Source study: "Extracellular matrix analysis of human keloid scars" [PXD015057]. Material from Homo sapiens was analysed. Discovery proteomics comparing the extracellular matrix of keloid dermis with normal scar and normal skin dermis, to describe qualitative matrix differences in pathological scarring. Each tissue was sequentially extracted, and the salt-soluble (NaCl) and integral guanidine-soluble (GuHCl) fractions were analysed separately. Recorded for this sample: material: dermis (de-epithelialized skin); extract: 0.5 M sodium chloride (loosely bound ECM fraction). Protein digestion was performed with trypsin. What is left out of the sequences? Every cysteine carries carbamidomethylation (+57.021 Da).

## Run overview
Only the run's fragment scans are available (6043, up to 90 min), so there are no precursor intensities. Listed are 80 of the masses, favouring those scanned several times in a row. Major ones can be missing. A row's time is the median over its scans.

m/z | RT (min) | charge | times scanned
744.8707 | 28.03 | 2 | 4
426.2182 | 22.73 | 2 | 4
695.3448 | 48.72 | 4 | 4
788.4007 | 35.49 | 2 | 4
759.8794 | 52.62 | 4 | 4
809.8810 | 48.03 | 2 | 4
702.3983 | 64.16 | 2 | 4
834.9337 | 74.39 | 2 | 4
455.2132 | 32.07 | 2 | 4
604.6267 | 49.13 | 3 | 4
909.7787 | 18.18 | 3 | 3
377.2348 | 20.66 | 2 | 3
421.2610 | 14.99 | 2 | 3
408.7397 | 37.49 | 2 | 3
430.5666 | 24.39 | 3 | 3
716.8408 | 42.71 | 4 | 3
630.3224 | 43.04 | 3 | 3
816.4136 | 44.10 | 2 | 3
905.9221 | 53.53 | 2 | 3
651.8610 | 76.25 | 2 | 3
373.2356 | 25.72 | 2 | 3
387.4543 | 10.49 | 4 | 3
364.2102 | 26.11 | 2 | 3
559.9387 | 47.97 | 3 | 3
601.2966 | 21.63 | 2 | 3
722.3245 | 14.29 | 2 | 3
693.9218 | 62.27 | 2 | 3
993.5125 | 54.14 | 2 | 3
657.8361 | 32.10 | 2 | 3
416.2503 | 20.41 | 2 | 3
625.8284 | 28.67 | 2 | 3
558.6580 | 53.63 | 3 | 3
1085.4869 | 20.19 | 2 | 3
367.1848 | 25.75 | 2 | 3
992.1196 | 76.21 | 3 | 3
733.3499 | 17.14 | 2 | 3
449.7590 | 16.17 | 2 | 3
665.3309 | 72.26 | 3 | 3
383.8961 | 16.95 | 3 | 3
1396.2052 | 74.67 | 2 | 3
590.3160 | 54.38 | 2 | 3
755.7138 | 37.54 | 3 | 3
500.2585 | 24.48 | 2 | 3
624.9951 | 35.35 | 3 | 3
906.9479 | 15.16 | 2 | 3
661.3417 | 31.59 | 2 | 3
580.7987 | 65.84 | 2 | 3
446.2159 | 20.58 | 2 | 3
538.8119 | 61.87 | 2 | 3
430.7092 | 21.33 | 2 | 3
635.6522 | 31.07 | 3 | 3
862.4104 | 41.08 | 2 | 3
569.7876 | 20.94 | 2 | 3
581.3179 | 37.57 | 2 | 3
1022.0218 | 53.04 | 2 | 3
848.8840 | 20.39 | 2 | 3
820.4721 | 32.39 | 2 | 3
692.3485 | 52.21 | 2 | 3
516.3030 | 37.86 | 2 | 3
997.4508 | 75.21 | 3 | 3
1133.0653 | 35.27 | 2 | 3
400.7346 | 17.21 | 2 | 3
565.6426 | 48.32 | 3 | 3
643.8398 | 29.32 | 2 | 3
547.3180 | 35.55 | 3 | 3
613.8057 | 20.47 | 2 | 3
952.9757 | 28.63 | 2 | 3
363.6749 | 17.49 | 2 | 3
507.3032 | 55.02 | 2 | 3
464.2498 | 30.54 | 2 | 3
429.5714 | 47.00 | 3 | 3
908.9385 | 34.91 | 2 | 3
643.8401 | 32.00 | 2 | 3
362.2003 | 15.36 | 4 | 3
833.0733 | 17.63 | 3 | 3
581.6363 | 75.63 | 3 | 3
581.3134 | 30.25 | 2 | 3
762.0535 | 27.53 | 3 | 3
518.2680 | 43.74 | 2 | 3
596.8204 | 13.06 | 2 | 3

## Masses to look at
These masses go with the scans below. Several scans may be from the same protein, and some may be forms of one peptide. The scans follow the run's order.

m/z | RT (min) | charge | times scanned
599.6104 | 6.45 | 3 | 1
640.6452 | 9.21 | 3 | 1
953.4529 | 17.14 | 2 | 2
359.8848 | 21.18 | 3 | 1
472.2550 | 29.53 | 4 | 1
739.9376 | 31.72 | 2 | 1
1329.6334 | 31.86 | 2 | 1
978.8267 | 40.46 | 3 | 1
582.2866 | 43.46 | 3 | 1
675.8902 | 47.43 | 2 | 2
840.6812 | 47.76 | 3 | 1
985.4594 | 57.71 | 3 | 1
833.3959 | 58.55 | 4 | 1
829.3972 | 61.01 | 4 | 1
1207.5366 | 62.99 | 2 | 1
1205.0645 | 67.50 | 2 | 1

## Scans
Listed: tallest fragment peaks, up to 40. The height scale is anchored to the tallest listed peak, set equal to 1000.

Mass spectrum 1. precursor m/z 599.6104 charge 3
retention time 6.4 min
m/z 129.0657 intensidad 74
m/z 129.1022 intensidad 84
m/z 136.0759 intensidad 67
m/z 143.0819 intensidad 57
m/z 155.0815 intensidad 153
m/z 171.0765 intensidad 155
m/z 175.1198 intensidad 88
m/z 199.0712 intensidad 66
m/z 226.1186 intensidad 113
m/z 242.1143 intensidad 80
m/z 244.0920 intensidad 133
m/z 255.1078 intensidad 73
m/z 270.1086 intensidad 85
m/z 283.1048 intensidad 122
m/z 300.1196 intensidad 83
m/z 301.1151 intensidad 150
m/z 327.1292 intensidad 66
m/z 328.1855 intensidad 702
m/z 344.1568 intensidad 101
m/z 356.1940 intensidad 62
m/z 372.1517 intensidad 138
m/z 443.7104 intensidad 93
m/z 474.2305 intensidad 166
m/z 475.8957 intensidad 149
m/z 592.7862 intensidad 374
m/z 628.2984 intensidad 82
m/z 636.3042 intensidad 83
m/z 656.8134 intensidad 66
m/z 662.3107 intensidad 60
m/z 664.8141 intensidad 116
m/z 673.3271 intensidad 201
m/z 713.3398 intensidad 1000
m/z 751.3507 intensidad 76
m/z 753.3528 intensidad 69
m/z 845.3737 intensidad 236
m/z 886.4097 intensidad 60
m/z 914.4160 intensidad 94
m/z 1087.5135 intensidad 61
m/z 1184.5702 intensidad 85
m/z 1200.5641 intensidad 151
Fragment ions:
| m/z | ion |
|---|---|
| 175.1198 | y(1) |
| 474.2305 | y(4) |
| 673.3271 | y(7) |
| 845.3737 | y(9) |
| 1087.5135 | y(12) |
| 1184.5702 | y(13) |
| 592.7862 | y(13)++ |
| 628.2984 | y(14)++ |
| 656.8134 | y(15)++ |
| 713.3398 | y(16)++ |
| 244.0920 | b(3) |
| 301.1151 | b(4) |
| 372.1517 | b(5) |
| 344.1568 | y(3)-NH3 |
| 283.1048 | b(4)-H2O |
| 129.0657 | int AG |
| 143.0819 | int P(ox)G-CO |
| 155.0815 | int PG |
| 171.0765 | int P(ox)G |
| 226.1186 | int GAP |
| 242.1143 | int GAP(ox) |
| 300.1196 | int P(ox)GE |
Putative peptide: GDAGAP(ox)GAPGGKGDAGAP(ox)GER [65%]; else something unlisted [35%]

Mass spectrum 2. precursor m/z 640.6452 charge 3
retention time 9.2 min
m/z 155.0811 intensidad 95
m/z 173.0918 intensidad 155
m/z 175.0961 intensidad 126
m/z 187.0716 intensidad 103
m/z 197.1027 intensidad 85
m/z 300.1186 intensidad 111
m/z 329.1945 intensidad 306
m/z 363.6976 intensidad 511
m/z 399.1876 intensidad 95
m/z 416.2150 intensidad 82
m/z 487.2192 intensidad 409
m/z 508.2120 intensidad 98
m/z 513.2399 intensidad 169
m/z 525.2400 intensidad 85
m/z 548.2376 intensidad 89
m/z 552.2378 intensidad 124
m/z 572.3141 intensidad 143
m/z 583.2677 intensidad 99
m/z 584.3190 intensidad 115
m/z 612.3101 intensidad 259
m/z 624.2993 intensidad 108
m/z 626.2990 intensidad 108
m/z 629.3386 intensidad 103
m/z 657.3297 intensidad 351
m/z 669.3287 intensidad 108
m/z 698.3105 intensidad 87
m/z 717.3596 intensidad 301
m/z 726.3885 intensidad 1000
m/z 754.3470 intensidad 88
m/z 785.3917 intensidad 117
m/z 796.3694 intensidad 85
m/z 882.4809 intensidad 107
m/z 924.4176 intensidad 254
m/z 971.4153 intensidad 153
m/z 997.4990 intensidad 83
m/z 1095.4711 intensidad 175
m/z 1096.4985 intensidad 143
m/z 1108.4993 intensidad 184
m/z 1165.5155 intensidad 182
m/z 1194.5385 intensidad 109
Fragment ions:
| m/z | ion |
|---|---|
| 329.1945 | y(3) |
| 572.3141 | y(5) |
| 629.3386 | y(6) |
| 726.3885 | y(7) |
| 363.6976 | y(7)++ |
| 882.4809 | y(9) |
| 997.4990 | y(10) |
| 717.3596 | y(16)++ |
| 487.2192 | b(5) |
| 698.3105 | b(8) |
| 1095.4711 | b(13) |
| 548.2376 | b(13)++ |
| 1194.5385 | b(14) |
| 796.3694 | b(18)++ |
| 612.3101 | y(6)-NH3 |
| 155.0811 | int PG |
| 187.0716 | int GE |
Putative peptide: GDKGEPGGPGADGVPGKDGPR [90%]

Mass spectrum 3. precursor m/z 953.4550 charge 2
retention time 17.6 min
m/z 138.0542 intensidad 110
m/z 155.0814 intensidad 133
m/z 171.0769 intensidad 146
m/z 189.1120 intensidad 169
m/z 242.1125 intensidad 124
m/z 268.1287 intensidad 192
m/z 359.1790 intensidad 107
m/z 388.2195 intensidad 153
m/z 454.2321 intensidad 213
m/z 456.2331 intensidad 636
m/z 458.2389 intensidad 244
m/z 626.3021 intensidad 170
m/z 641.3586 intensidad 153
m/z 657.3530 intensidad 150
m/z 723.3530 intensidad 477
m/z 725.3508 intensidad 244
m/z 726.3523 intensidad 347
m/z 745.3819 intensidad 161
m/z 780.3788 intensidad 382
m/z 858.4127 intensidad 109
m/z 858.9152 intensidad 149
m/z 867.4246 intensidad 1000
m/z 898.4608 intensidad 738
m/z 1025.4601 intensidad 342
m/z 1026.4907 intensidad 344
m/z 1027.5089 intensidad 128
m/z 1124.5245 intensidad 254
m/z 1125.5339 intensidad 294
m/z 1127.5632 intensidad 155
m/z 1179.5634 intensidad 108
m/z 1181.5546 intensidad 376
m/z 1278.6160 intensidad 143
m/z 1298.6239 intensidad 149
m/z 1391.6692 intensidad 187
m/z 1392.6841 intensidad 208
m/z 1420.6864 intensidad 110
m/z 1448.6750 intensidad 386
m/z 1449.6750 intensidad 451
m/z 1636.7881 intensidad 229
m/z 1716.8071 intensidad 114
Fragment ions:
| m/z | ion |
|---|---|
| 388.2195 | y(4) |
| 641.3586 | y(7) |
| 898.4608 | y(10) |
| 1127.5632 | y(13) |
| 1298.6239 | y(15) |
| 1636.7881 | y(19) |
| 867.4246 | y(20)++ |
| 1449.6750 | y(17)-NH3 |
| 725.3508 | y(17)-NH3++ |
| 1716.8071 | y(20)-NH3 |
| 858.4127 | y(20)-H2O++ |
| 858.9152 | y(20)-NH3++ |
| 242.1125 | a(3) |
| 268.1287 | int GPP(ox) |
Putative peptide: DGPP(ox)GPAGNTGAP(ox)GSPGVSGPK [20%]; else DGPP(ox)GPAGNTGAPGSP(ox)GVSGPK [15%]; else something unlisted [65%]

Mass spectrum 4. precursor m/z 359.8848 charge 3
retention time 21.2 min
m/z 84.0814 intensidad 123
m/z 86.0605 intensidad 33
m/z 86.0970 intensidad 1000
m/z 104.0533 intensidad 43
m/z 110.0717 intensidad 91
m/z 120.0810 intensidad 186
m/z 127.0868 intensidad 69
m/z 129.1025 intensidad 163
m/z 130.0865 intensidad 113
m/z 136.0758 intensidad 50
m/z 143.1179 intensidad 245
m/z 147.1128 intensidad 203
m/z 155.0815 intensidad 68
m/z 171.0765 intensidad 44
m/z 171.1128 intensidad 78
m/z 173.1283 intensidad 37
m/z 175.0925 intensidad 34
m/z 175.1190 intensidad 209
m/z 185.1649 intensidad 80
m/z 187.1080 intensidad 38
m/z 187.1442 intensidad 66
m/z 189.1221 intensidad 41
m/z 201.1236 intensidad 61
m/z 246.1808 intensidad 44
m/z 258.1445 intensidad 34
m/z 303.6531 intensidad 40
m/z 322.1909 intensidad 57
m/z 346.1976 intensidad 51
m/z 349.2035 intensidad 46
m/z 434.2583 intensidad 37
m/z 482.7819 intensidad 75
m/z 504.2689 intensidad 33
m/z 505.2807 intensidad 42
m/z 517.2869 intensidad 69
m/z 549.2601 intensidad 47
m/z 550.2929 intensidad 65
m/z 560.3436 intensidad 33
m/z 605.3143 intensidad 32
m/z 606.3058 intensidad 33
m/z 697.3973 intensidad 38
Fragment ions:
| m/z | ion |
|---|---|
| 147.1128 | y(1) |
| 246.1808 | y(2) |
| 560.3436 | y(5) |
| 697.3973 | y(6) |
| 349.2035 | y(6)++ |
| 434.2583 | y(8)++ |
| 482.7819 | y(9)++ |
| 322.1909 | y(9)+++ |
| 129.1025 | y(1)-H2O |
| 130.0865 | y(1)-NH3 |
| 127.0868 | int PG-CO |
| 143.1179 | int GL-CO |
| 155.0815 | int PG |
| 171.1128 | int GL |
| 173.1283 | int SL-CO |
| 201.1236 | int SL |
| 84.0814 | K-NH3 immonium |
| 86.0970 | L/I immonium |
| 110.0717 | H immonium |
Putative peptide: LPGLHNSLVK [99%]

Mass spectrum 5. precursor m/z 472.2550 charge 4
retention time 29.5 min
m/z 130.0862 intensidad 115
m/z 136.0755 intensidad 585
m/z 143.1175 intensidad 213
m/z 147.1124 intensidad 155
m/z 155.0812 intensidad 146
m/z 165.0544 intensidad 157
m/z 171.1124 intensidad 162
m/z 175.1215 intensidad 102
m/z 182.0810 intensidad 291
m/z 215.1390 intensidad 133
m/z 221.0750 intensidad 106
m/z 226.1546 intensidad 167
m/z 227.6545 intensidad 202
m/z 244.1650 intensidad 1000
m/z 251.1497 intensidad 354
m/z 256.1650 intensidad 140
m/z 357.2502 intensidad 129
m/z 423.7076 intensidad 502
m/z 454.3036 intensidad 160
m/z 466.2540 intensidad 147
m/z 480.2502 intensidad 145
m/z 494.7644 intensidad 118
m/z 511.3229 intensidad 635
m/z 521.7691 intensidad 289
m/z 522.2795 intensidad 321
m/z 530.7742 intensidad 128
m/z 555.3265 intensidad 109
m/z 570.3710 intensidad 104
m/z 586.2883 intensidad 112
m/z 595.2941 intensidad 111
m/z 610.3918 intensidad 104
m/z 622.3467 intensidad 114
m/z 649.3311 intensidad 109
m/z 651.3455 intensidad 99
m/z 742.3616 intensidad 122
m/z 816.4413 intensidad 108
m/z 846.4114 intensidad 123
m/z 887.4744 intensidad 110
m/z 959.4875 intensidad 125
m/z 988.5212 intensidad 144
Fragment ions: nothing assigned
Putative peptide: unidentified

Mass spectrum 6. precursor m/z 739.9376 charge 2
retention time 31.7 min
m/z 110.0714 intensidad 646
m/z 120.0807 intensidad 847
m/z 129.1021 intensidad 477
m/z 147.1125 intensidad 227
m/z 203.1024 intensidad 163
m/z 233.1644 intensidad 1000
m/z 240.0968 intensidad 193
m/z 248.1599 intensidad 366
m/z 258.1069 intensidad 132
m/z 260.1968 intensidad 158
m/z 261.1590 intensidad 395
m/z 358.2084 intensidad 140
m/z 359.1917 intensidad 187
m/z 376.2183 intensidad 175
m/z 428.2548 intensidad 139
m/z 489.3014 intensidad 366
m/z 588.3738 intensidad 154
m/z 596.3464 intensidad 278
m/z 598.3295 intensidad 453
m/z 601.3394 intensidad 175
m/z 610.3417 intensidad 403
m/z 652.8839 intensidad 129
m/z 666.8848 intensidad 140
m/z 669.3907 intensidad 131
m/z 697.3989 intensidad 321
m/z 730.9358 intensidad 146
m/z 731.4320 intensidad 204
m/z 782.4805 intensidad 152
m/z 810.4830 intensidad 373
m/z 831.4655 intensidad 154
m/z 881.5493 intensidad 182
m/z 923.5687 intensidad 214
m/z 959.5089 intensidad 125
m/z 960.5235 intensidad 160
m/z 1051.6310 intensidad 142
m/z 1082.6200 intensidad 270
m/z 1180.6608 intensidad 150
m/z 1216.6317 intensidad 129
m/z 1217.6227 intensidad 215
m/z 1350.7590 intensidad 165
Fragment ions:
| m/z | ion |
|---|---|
| 147.1125 | y(1) |
| 260.1968 | y(2) |
| 598.3295 | y(6) |
| 697.3989 | y(7) |
| 810.4830 | y(8) |
| 923.5687 | y(9) |
| 1051.6310 | y(10) |
| 1180.6608 | y(11) |
| 1350.7590 | y(13) |
| 428.2548 | b(4) |
| 669.3907 | b(6) |
| 782.4805 | b(7) |
| 881.5493 | b(8) |
| 1082.6200 | b(11) |
| 610.3417 | b(12)++ |
| 666.8848 | b(13)++ |
| 129.1021 | y(1)-H2O |
| 601.3394 | b(12)-H2O++ |
| 730.9358 | parent-H2O++ |
| 731.4320 | parent-NH3++ |
| 240.0968 | int EQ-H2O |
| 258.1069 | int EQ |
| 110.0714 | H immonium |
Putative peptide: KGLEQLLVGGSHLK [99%]

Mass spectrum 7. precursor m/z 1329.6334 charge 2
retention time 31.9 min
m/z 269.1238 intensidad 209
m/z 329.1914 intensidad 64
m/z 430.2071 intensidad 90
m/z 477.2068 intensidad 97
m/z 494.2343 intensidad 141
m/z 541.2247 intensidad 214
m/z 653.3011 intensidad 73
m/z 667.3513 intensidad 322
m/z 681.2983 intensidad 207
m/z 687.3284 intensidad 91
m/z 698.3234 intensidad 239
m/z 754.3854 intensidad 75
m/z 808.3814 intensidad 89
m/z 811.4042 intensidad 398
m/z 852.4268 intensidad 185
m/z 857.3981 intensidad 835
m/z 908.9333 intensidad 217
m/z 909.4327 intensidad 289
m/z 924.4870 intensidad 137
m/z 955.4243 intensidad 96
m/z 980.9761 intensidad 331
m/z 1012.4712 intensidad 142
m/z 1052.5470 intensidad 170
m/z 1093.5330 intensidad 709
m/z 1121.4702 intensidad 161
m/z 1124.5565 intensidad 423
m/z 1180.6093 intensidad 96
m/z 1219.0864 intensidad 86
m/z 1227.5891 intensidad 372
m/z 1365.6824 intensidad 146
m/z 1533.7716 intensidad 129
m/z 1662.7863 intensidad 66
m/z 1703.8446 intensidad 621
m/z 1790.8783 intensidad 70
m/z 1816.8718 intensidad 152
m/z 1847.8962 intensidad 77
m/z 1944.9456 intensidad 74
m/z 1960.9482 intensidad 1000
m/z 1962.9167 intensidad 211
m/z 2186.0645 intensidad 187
Fragment ions:
| m/z | ion |
|---|---|
| 329.1914 | y(3) |
| 667.3513 | y(7) |
| 754.3854 | y(8) |
| 811.4042 | y(9) |
| 924.4870 | y(10) |
| 1052.5470 | y(12) |
| 1180.6093 | y(13) |
| 1365.6824 | y(15) |
| 1533.7716 | y(17) |
| 1703.8446 | y(19) |
| 852.4268 | y(19)++ |
| 1790.8783 | y(20) |
| 1960.9482 | y(22) |
| 980.9761 | y(22)++ |
| 2186.0645 | y(25) |
| 1093.5330 | y(25)++ |
| 1227.5891 | y(28)++ |
| 698.3234 | b(8) |
| 955.4243 | b(11) |
| 1219.0864 | y(28)-NH3++ |
| 681.2983 | b(8)-NH3 |
| 269.1238 | int PGN |
| 494.2343 | int PGNPGA |
Putative peptide: GFPGNPGAP(ox)GSP(ox)GPAGQQGAIGSP(ox)GPAGPR [35%]; else something unlisted [65%]

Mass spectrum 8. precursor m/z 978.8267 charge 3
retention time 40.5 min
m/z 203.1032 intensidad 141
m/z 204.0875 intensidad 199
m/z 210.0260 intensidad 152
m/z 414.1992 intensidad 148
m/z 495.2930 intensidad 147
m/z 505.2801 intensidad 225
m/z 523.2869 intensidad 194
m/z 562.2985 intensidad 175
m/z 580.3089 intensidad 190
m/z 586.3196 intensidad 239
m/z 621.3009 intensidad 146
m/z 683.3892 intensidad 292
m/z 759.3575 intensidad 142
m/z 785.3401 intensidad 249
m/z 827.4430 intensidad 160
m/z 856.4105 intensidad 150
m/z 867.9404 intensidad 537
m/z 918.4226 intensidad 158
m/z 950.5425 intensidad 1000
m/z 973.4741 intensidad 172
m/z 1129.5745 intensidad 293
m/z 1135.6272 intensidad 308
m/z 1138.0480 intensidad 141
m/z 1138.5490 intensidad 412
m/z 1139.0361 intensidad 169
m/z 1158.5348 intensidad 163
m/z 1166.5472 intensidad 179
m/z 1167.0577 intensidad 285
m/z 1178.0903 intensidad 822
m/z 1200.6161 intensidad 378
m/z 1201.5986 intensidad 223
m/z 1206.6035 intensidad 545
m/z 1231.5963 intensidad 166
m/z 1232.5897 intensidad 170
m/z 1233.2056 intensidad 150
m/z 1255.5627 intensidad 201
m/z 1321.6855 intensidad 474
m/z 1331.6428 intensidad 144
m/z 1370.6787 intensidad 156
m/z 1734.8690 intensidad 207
Fragment ions:
| m/z | ion |
|---|---|
| 683.3892 | y(7) |
| 950.5425 | y(10) |
| 1135.6272 | y(13) |
| 1321.6855 | y(15) |
| 1734.8690 | y(19) |
| 867.9404 | y(19)++ |
| 1129.5745 | y(25)++ |
| 1178.0903 | y(26)++ |
| 1206.6035 | y(27)++ |
| 523.2869 | b(6) |
| 580.3089 | b(7) |
| 1200.6161 | b(14) |
| 1370.6787 | b(16) |
| 1331.6428 | y(30)-NH3++ |
| 505.2801 | b(6)-H2O |
| 562.2985 | b(7)-H2O |
| 495.2930 | a(6) |
| 414.1992 | int P(ox)GDK |
Putative peptide: GPTGPIGPP(ox)GPAGQP(ox)GDKGEGGAPGLP(ox)GIAGPR [35%]; else something unlisted [65%]

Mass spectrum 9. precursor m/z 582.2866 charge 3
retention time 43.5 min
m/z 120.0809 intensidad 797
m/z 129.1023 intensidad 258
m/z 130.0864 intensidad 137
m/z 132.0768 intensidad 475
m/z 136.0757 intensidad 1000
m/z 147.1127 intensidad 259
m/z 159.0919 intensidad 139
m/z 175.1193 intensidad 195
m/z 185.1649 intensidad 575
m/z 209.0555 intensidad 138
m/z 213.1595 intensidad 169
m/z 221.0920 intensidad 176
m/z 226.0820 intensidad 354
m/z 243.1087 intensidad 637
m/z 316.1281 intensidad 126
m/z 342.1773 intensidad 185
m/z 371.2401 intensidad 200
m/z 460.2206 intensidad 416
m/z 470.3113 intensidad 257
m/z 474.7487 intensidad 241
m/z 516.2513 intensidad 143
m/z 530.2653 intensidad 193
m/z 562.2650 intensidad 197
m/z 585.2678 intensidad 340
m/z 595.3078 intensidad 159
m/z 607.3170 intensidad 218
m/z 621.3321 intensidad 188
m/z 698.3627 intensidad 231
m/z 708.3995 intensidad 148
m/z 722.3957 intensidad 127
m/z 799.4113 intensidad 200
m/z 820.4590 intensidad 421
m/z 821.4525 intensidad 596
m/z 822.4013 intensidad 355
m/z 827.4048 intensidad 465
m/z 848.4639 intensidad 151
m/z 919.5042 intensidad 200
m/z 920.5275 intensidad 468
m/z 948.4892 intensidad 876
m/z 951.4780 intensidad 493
Fragment ions:
| m/z | ion |
|---|---|
| 175.1193 | y(1) |
| 371.2401 | y(3) |
| 470.3113 | y(4) |
| 722.3957 | y(6) |
| 948.4892 | y(8) |
| 474.7487 | y(8)++ |
| 221.0920 | b(2) |
| 530.2653 | y(9)-NH3++ |
| 120.0809 | F immonium |
| 136.0757 | Y immonium |
Putative peptide: YGFGLMQPEHDVPVR [90%]

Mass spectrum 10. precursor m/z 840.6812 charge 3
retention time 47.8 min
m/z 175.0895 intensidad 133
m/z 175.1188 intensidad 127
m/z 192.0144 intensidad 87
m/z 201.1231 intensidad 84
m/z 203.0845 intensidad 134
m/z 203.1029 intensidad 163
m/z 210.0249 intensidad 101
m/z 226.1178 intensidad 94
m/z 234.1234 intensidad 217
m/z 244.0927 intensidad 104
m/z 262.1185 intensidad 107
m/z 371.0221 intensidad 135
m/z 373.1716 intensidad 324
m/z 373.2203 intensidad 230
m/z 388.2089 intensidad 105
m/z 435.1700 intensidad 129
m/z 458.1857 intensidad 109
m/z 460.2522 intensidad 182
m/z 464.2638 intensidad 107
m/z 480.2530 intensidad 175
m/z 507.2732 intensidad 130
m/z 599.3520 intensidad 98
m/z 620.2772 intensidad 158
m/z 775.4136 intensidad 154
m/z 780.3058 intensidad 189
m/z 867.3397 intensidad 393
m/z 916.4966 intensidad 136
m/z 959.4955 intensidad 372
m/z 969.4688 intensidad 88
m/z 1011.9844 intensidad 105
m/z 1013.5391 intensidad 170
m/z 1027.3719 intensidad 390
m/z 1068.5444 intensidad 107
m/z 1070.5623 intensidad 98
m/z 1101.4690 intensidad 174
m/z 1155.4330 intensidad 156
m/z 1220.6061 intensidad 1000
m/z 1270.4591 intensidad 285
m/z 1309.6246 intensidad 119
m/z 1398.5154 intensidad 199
Fragment ions:
| m/z | ion |
|---|---|
| 175.1188 | y(1) |
| 373.2203 | y(3) |
| 460.2522 | y(4) |
| 620.2772 | y(5) |
| 780.3058 | y(6) |
| 867.3397 | y(7) |
| 1027.3719 | y(8) |
| 1155.4330 | y(9) |
| 1270.4591 | y(10) |
| 1398.5154 | y(11) |
| 203.0845 | b(2) |
| 435.1700 | b(4)-H2O |
| 175.0895 | a(2) |
| 458.1857 | int DIND |
Putative peptide: AMYSIDINDVQDQCSCCSPTR [99%]

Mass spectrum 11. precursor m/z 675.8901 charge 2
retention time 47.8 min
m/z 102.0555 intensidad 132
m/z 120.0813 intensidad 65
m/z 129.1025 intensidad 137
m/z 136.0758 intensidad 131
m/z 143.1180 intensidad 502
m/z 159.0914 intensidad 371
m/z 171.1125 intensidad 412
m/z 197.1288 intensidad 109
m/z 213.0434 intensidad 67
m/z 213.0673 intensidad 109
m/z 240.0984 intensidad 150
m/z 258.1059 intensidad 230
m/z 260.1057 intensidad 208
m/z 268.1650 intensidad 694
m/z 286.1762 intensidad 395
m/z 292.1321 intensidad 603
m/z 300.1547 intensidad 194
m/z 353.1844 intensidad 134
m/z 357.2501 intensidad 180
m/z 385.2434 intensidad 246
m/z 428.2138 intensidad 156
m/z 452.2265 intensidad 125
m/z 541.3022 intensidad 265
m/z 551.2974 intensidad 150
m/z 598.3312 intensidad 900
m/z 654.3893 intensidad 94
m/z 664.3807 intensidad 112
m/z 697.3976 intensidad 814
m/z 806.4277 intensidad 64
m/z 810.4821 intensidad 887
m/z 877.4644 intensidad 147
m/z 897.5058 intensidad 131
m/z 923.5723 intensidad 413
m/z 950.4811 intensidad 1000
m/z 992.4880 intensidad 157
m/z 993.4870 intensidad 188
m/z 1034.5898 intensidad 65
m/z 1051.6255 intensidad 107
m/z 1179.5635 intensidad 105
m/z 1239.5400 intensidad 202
Relative to scan 6, the neutral mass is about 128.10 Da lighter. The peaks in common include that scan's y(6), y(7), y(9) and y(10). Moved by the same mass: scan 6's b(4) to 300.1547 (b(3) here), b(6) to 541.3022 (b(5) here), b(7) to 654.3893 (b(6) here).
Fragment ions:
| m/z | ion |
|---|---|
| 598.3312 | y(6) |
| 697.3976 | y(7) |
| 923.5723 | y(9) |
| 1051.6255 | y(10) |
| 171.1125 | b(2) |
| 300.1547 | b(3) |
| 428.2138 | b(4) |
| 541.3022 | b(5) |
| 654.3893 | b(6) |
| 810.4821 | b(8) |
| 129.1025 | y(1)-H2O |
| 1034.5898 | y(10)-NH3 |
| 143.1180 | a(2) |
| 102.0555 | E immonium |
Putative peptide: GLEQLLVGGSHLK [99%]

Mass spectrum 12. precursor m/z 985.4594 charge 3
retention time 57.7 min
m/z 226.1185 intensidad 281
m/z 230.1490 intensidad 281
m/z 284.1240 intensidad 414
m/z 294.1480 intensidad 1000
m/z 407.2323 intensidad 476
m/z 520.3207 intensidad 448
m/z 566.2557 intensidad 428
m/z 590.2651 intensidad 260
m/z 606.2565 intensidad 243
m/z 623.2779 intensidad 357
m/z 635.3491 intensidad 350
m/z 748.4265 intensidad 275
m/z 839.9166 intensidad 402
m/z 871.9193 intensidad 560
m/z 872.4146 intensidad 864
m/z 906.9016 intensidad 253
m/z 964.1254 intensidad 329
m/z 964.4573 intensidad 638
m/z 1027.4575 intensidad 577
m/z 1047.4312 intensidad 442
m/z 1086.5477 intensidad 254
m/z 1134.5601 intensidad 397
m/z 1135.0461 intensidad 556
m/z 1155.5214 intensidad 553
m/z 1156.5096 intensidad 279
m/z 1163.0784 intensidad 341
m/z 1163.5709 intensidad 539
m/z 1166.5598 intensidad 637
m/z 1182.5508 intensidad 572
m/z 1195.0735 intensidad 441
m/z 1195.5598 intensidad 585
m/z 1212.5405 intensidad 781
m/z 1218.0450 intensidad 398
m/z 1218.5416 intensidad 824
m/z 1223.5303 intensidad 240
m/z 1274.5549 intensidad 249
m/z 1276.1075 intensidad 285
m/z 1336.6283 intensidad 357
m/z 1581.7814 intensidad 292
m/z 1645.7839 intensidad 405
Fragment ions:
| m/z | ion |
|---|---|
| 294.1480 | y(2) |
| 407.2323 | y(3) |
| 520.3207 | y(4) |
| 635.3491 | y(5) |
| 748.4265 | y(6) |
| 1645.7839 | y(14) |
| 871.9193 | y(15)++ |
| 964.4573 | y(17)++ |
| 1166.5598 | y(21)++ |
| 1195.0735 | y(22)++ |
| 284.1240 | b(3) |
| 566.2557 | b(6) |
| 623.2779 | b(7) |
| 1027.4575 | b(11) |
| 1155.5214 | b(12) |
| 1212.5405 | b(13) |
| 1047.4312 | b(21)++ |
| 1218.0450 | b(24)++ |
| 230.1490 | y(2)-CH4SO |
| 1581.7814 | y(14)-CH4SO |
| 839.9166 | y(15)-CH4SO++ |
| 606.2565 | b(7)-NH3 |
| 964.1254 | parent-CH4SO+++ |
| 226.1185 | int PQ |
| 590.2651 | int PP(ox)GHQG |
| 872.4146 | y(15)++ isotope |
| 1218.5416 | b(24)++ isotope |
Putative peptide: GPEGPQGPP(ox)GHQGPPGPDECEILDIIM(ox)K [35%]; else something unlisted [65%]

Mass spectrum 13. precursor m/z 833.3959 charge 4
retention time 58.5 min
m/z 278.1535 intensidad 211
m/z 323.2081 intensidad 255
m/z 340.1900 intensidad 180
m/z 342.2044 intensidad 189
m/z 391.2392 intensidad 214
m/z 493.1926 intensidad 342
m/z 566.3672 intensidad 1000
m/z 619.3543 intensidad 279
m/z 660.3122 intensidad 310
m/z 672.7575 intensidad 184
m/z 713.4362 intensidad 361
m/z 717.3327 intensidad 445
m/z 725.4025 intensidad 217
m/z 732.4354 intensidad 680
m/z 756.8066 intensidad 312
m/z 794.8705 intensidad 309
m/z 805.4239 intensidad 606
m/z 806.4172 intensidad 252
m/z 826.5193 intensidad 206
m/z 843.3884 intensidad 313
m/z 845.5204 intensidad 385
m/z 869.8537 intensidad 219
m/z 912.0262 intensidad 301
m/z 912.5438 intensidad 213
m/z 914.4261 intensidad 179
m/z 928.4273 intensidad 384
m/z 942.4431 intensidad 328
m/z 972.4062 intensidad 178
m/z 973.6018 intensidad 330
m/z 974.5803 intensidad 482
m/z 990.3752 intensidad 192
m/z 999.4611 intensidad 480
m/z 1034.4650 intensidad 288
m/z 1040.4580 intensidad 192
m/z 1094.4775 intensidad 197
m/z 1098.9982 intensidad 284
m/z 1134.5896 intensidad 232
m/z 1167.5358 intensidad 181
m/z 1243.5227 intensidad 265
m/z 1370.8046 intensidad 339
Fragment ions:
| m/z | ion |
|---|---|
| 278.1535 | y(2) |
| 391.2392 | y(3) |
| 619.3543 | y(5) |
| 732.4354 | y(6) |
| 845.5204 | y(7) |
| 1134.5896 | y(9) |
| 660.3122 | b(6) |
| 717.3327 | b(7) |
| 942.4431 | b(9) |
| 999.4611 | b(10) |
| 794.8705 | b(16)++ |
| 843.3884 | b(17)++ |
| 928.4273 | b(19)++ |
| 1034.4650 | b(21)++ |
| 1098.9982 | b(22)++ |
| 1243.5227 | b(24)++ |
| 342.2044 | int ILD |
Putative peptide: GYRGPEGPQGPP(ox)GHQGPP(ox)GPDECEILDIIMK [35%]; else something unlisted [65%]

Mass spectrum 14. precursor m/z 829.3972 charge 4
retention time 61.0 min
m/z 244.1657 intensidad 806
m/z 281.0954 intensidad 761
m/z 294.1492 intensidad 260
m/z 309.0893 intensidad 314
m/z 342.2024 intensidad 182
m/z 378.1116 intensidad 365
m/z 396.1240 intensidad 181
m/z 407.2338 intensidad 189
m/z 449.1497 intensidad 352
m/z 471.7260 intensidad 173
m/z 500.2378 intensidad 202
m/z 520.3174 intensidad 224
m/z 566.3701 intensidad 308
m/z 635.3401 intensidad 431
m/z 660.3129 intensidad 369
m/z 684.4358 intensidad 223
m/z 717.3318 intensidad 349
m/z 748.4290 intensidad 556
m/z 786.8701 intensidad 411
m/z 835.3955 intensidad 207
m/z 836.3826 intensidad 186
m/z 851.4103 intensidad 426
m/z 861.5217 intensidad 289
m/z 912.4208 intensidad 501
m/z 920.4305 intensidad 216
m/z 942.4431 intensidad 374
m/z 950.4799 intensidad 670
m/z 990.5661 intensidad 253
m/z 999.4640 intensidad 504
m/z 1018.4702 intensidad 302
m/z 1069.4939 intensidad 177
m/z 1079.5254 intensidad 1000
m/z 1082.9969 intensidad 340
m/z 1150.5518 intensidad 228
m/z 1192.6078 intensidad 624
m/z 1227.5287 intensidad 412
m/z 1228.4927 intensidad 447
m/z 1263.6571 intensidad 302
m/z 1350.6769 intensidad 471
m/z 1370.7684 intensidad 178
Fragment ions:
| m/z | ion |
|---|---|
| 294.1492 | y(2) |
| 407.2338 | y(3) |
| 520.3174 | y(4) |
| 635.3401 | y(5) |
| 748.4290 | y(6) |
| 861.5217 | y(7) |
| 990.5661 | y(8) |
| 660.3129 | b(6) |
| 717.3318 | b(7) |
| 942.4431 | b(9) |
| 471.7260 | b(9)++ |
| 999.4640 | b(10) |
| 500.2378 | b(10)++ |
| 786.8701 | b(16)++ |
| 835.3955 | b(17)++ |
| 1018.4702 | b(21)++ |
| 1082.9969 | b(22)++ |
| 1227.5287 | b(24)++ |
| 342.2024 | int ILD |
Putative peptide: GYRGPEGPQGPPGHQGPPGPDECEILDIIM(ox)K [99%]

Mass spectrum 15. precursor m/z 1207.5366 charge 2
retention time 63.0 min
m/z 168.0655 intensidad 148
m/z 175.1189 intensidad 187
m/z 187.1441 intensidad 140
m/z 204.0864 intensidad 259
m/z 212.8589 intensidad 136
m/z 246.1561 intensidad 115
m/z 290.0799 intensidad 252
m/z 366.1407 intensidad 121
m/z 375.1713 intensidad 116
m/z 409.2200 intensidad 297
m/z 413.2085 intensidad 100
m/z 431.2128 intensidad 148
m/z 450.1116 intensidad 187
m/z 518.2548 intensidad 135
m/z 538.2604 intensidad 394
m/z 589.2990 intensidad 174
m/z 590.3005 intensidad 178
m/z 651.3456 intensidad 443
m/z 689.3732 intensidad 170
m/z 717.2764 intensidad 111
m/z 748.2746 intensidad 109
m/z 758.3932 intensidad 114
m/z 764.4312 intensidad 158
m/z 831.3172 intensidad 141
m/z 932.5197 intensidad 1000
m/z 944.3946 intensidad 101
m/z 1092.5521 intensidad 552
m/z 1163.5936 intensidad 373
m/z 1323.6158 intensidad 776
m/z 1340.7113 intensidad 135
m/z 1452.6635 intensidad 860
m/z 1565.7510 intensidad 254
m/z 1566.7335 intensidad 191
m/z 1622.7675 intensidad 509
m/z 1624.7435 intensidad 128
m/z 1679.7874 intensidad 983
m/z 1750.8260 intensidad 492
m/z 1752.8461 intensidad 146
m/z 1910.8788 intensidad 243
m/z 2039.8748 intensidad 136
Fragment ions:
| m/z | ion |
|---|---|
| 175.1189 | y(1) |
| 246.1561 | y(2) |
| 409.2200 | y(3) |
| 538.2604 | y(4) |
| 651.3456 | y(5) |
| 764.4312 | y(6) |
| 932.5197 | y(8) |
| 1092.5521 | y(9) |
| 1163.5936 | y(10) |
| 1323.6158 | y(11) |
| 1452.6635 | y(12) |
| 1565.7510 | y(13) |
| 1622.7675 | y(14) |
| 1679.7874 | y(15) |
| 1750.8260 | y(16) |
| 375.1713 | b(3) |
| 717.2764 | b(6)-H2O |
| 831.3172 | b(8)-H2O |
| 944.3946 | b(9)-H2O |
| 187.1441 | a(2) |
| 290.0799 | int CE |
| 450.1116 | int CEC |
Putative peptide: TLCECAGGLECACPALLEYAR [99%]

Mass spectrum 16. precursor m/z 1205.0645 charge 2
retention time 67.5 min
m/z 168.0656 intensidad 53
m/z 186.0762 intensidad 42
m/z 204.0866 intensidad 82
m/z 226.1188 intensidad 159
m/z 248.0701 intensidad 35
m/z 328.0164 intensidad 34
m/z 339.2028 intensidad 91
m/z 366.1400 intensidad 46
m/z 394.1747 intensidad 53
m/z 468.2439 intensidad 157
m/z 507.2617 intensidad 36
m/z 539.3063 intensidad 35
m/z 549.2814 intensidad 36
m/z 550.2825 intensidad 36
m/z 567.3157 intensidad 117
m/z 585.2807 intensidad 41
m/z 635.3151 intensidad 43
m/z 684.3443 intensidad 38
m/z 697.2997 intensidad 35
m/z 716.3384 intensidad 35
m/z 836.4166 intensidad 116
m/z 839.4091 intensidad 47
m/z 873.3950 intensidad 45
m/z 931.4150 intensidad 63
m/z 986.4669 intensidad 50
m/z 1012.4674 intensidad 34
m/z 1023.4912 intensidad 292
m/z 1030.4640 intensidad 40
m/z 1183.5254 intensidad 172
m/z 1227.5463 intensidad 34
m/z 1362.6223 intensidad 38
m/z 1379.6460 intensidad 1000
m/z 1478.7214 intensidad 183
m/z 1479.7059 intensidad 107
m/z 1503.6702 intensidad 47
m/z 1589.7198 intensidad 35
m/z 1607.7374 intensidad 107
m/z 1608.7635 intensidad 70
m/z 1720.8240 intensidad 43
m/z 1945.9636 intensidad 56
Fragment ions:
| m/z | ion |
|---|---|
| 394.1747 | y(3) |
| 507.2617 | y(4) |
| 635.3151 | y(5) |
| 839.4091 | y(7) |
| 1023.4912 | y(9) |
| 1183.5254 | y(10) |
| 1379.6460 | y(12) |
| 1478.7214 | y(13) |
| 1607.7374 | y(14) |
| 1720.8240 | y(15) |
| 1945.9636 | y(17) |
| 1362.6223 | y(12)-NH3 |
| 1589.7198 | y(14)-H2O |
| 226.1188 | int PQ |
| 248.0701 | int SC |
| 339.2028 | int PQL |
| 468.2439 | int PQLE |
| 567.3157 | int PQLEV |
Putative peptide: N(deam)VSCPQLEVPVCPSGFQLSCK at M+2 [60%]; else NVSCPQLEVPVCPSGFQLSCK at M+3 [30%]

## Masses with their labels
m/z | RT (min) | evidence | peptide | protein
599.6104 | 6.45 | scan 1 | GDAGAP(ox)GAPGGKGDAGAP(ox)GER (uncertain) | COL3A1, if the peptide is right
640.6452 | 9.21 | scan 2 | GDKGEPGGPGADGVPGKDGPR | COL3A1
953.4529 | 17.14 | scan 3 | DGPP(ox)GPAGNTGAP(ox)GSPGVSGPK (only a guess) | COL3A1, if the peptide is right
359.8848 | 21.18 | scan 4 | LPGLHNSLVK | VWF
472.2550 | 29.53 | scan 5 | unlabelled | -
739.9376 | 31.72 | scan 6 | KGLEQLLVGGSHLK | COL6A1
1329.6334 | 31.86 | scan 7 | GFPGNPGAP(ox)GSP(ox)GPAGQQGAIGSP(ox)GPAGPR (only a guess) | COL3A1, if the peptide is right
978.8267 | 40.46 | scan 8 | GPTGPIGPP(ox)GPAGQP(ox)GDKGEGGAPGLP(ox)GIAGPR (only a guess) | COL3A1, if the peptide is right
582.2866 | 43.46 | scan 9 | YGFGLMQPEHDVPVR | PTGIS
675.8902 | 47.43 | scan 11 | GLEQLLVGGSHLK | COL6A1
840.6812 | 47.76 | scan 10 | AMYSIDINDVQDQCSCCSPTR | VWF
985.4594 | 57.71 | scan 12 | GPEGPQGPP(ox)GHQGPPGPDECEILDIIM(ox)K (only a guess) | COL6A1, if the peptide is right
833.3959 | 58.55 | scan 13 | GYRGPEGPQGPP(ox)GHQGPP(ox)GPDECEILDIIMK (only a guess) | COL6A1, if the peptide is right
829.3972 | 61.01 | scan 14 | GYRGPEGPQGPPGHQGPPGPDECEILDIIM(ox)K | COL6A1
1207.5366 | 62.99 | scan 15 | TLCECAGGLECACPALLEYAR | VWF
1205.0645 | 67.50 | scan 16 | N(deam)VSCPQLEVPVCPSGFQLSCK at M+2 (uncertain) | VWF

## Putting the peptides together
- Scans 4, 10, 15 and 16: 4 peptides of von Willebrand factor (VWF, P04275). These scans cover residues 253-273, 448-457, 2546-2566 and 2758-2778 of its 2813 residues.
- Scans 6, 11 and 14: 3 peptides of Collagen alpha-1(VI) chain (COL6A1, P12109). These scans cover residues 135-148 and 572-602 of its 1028 residues. Scans 12 and 13 may belong here too.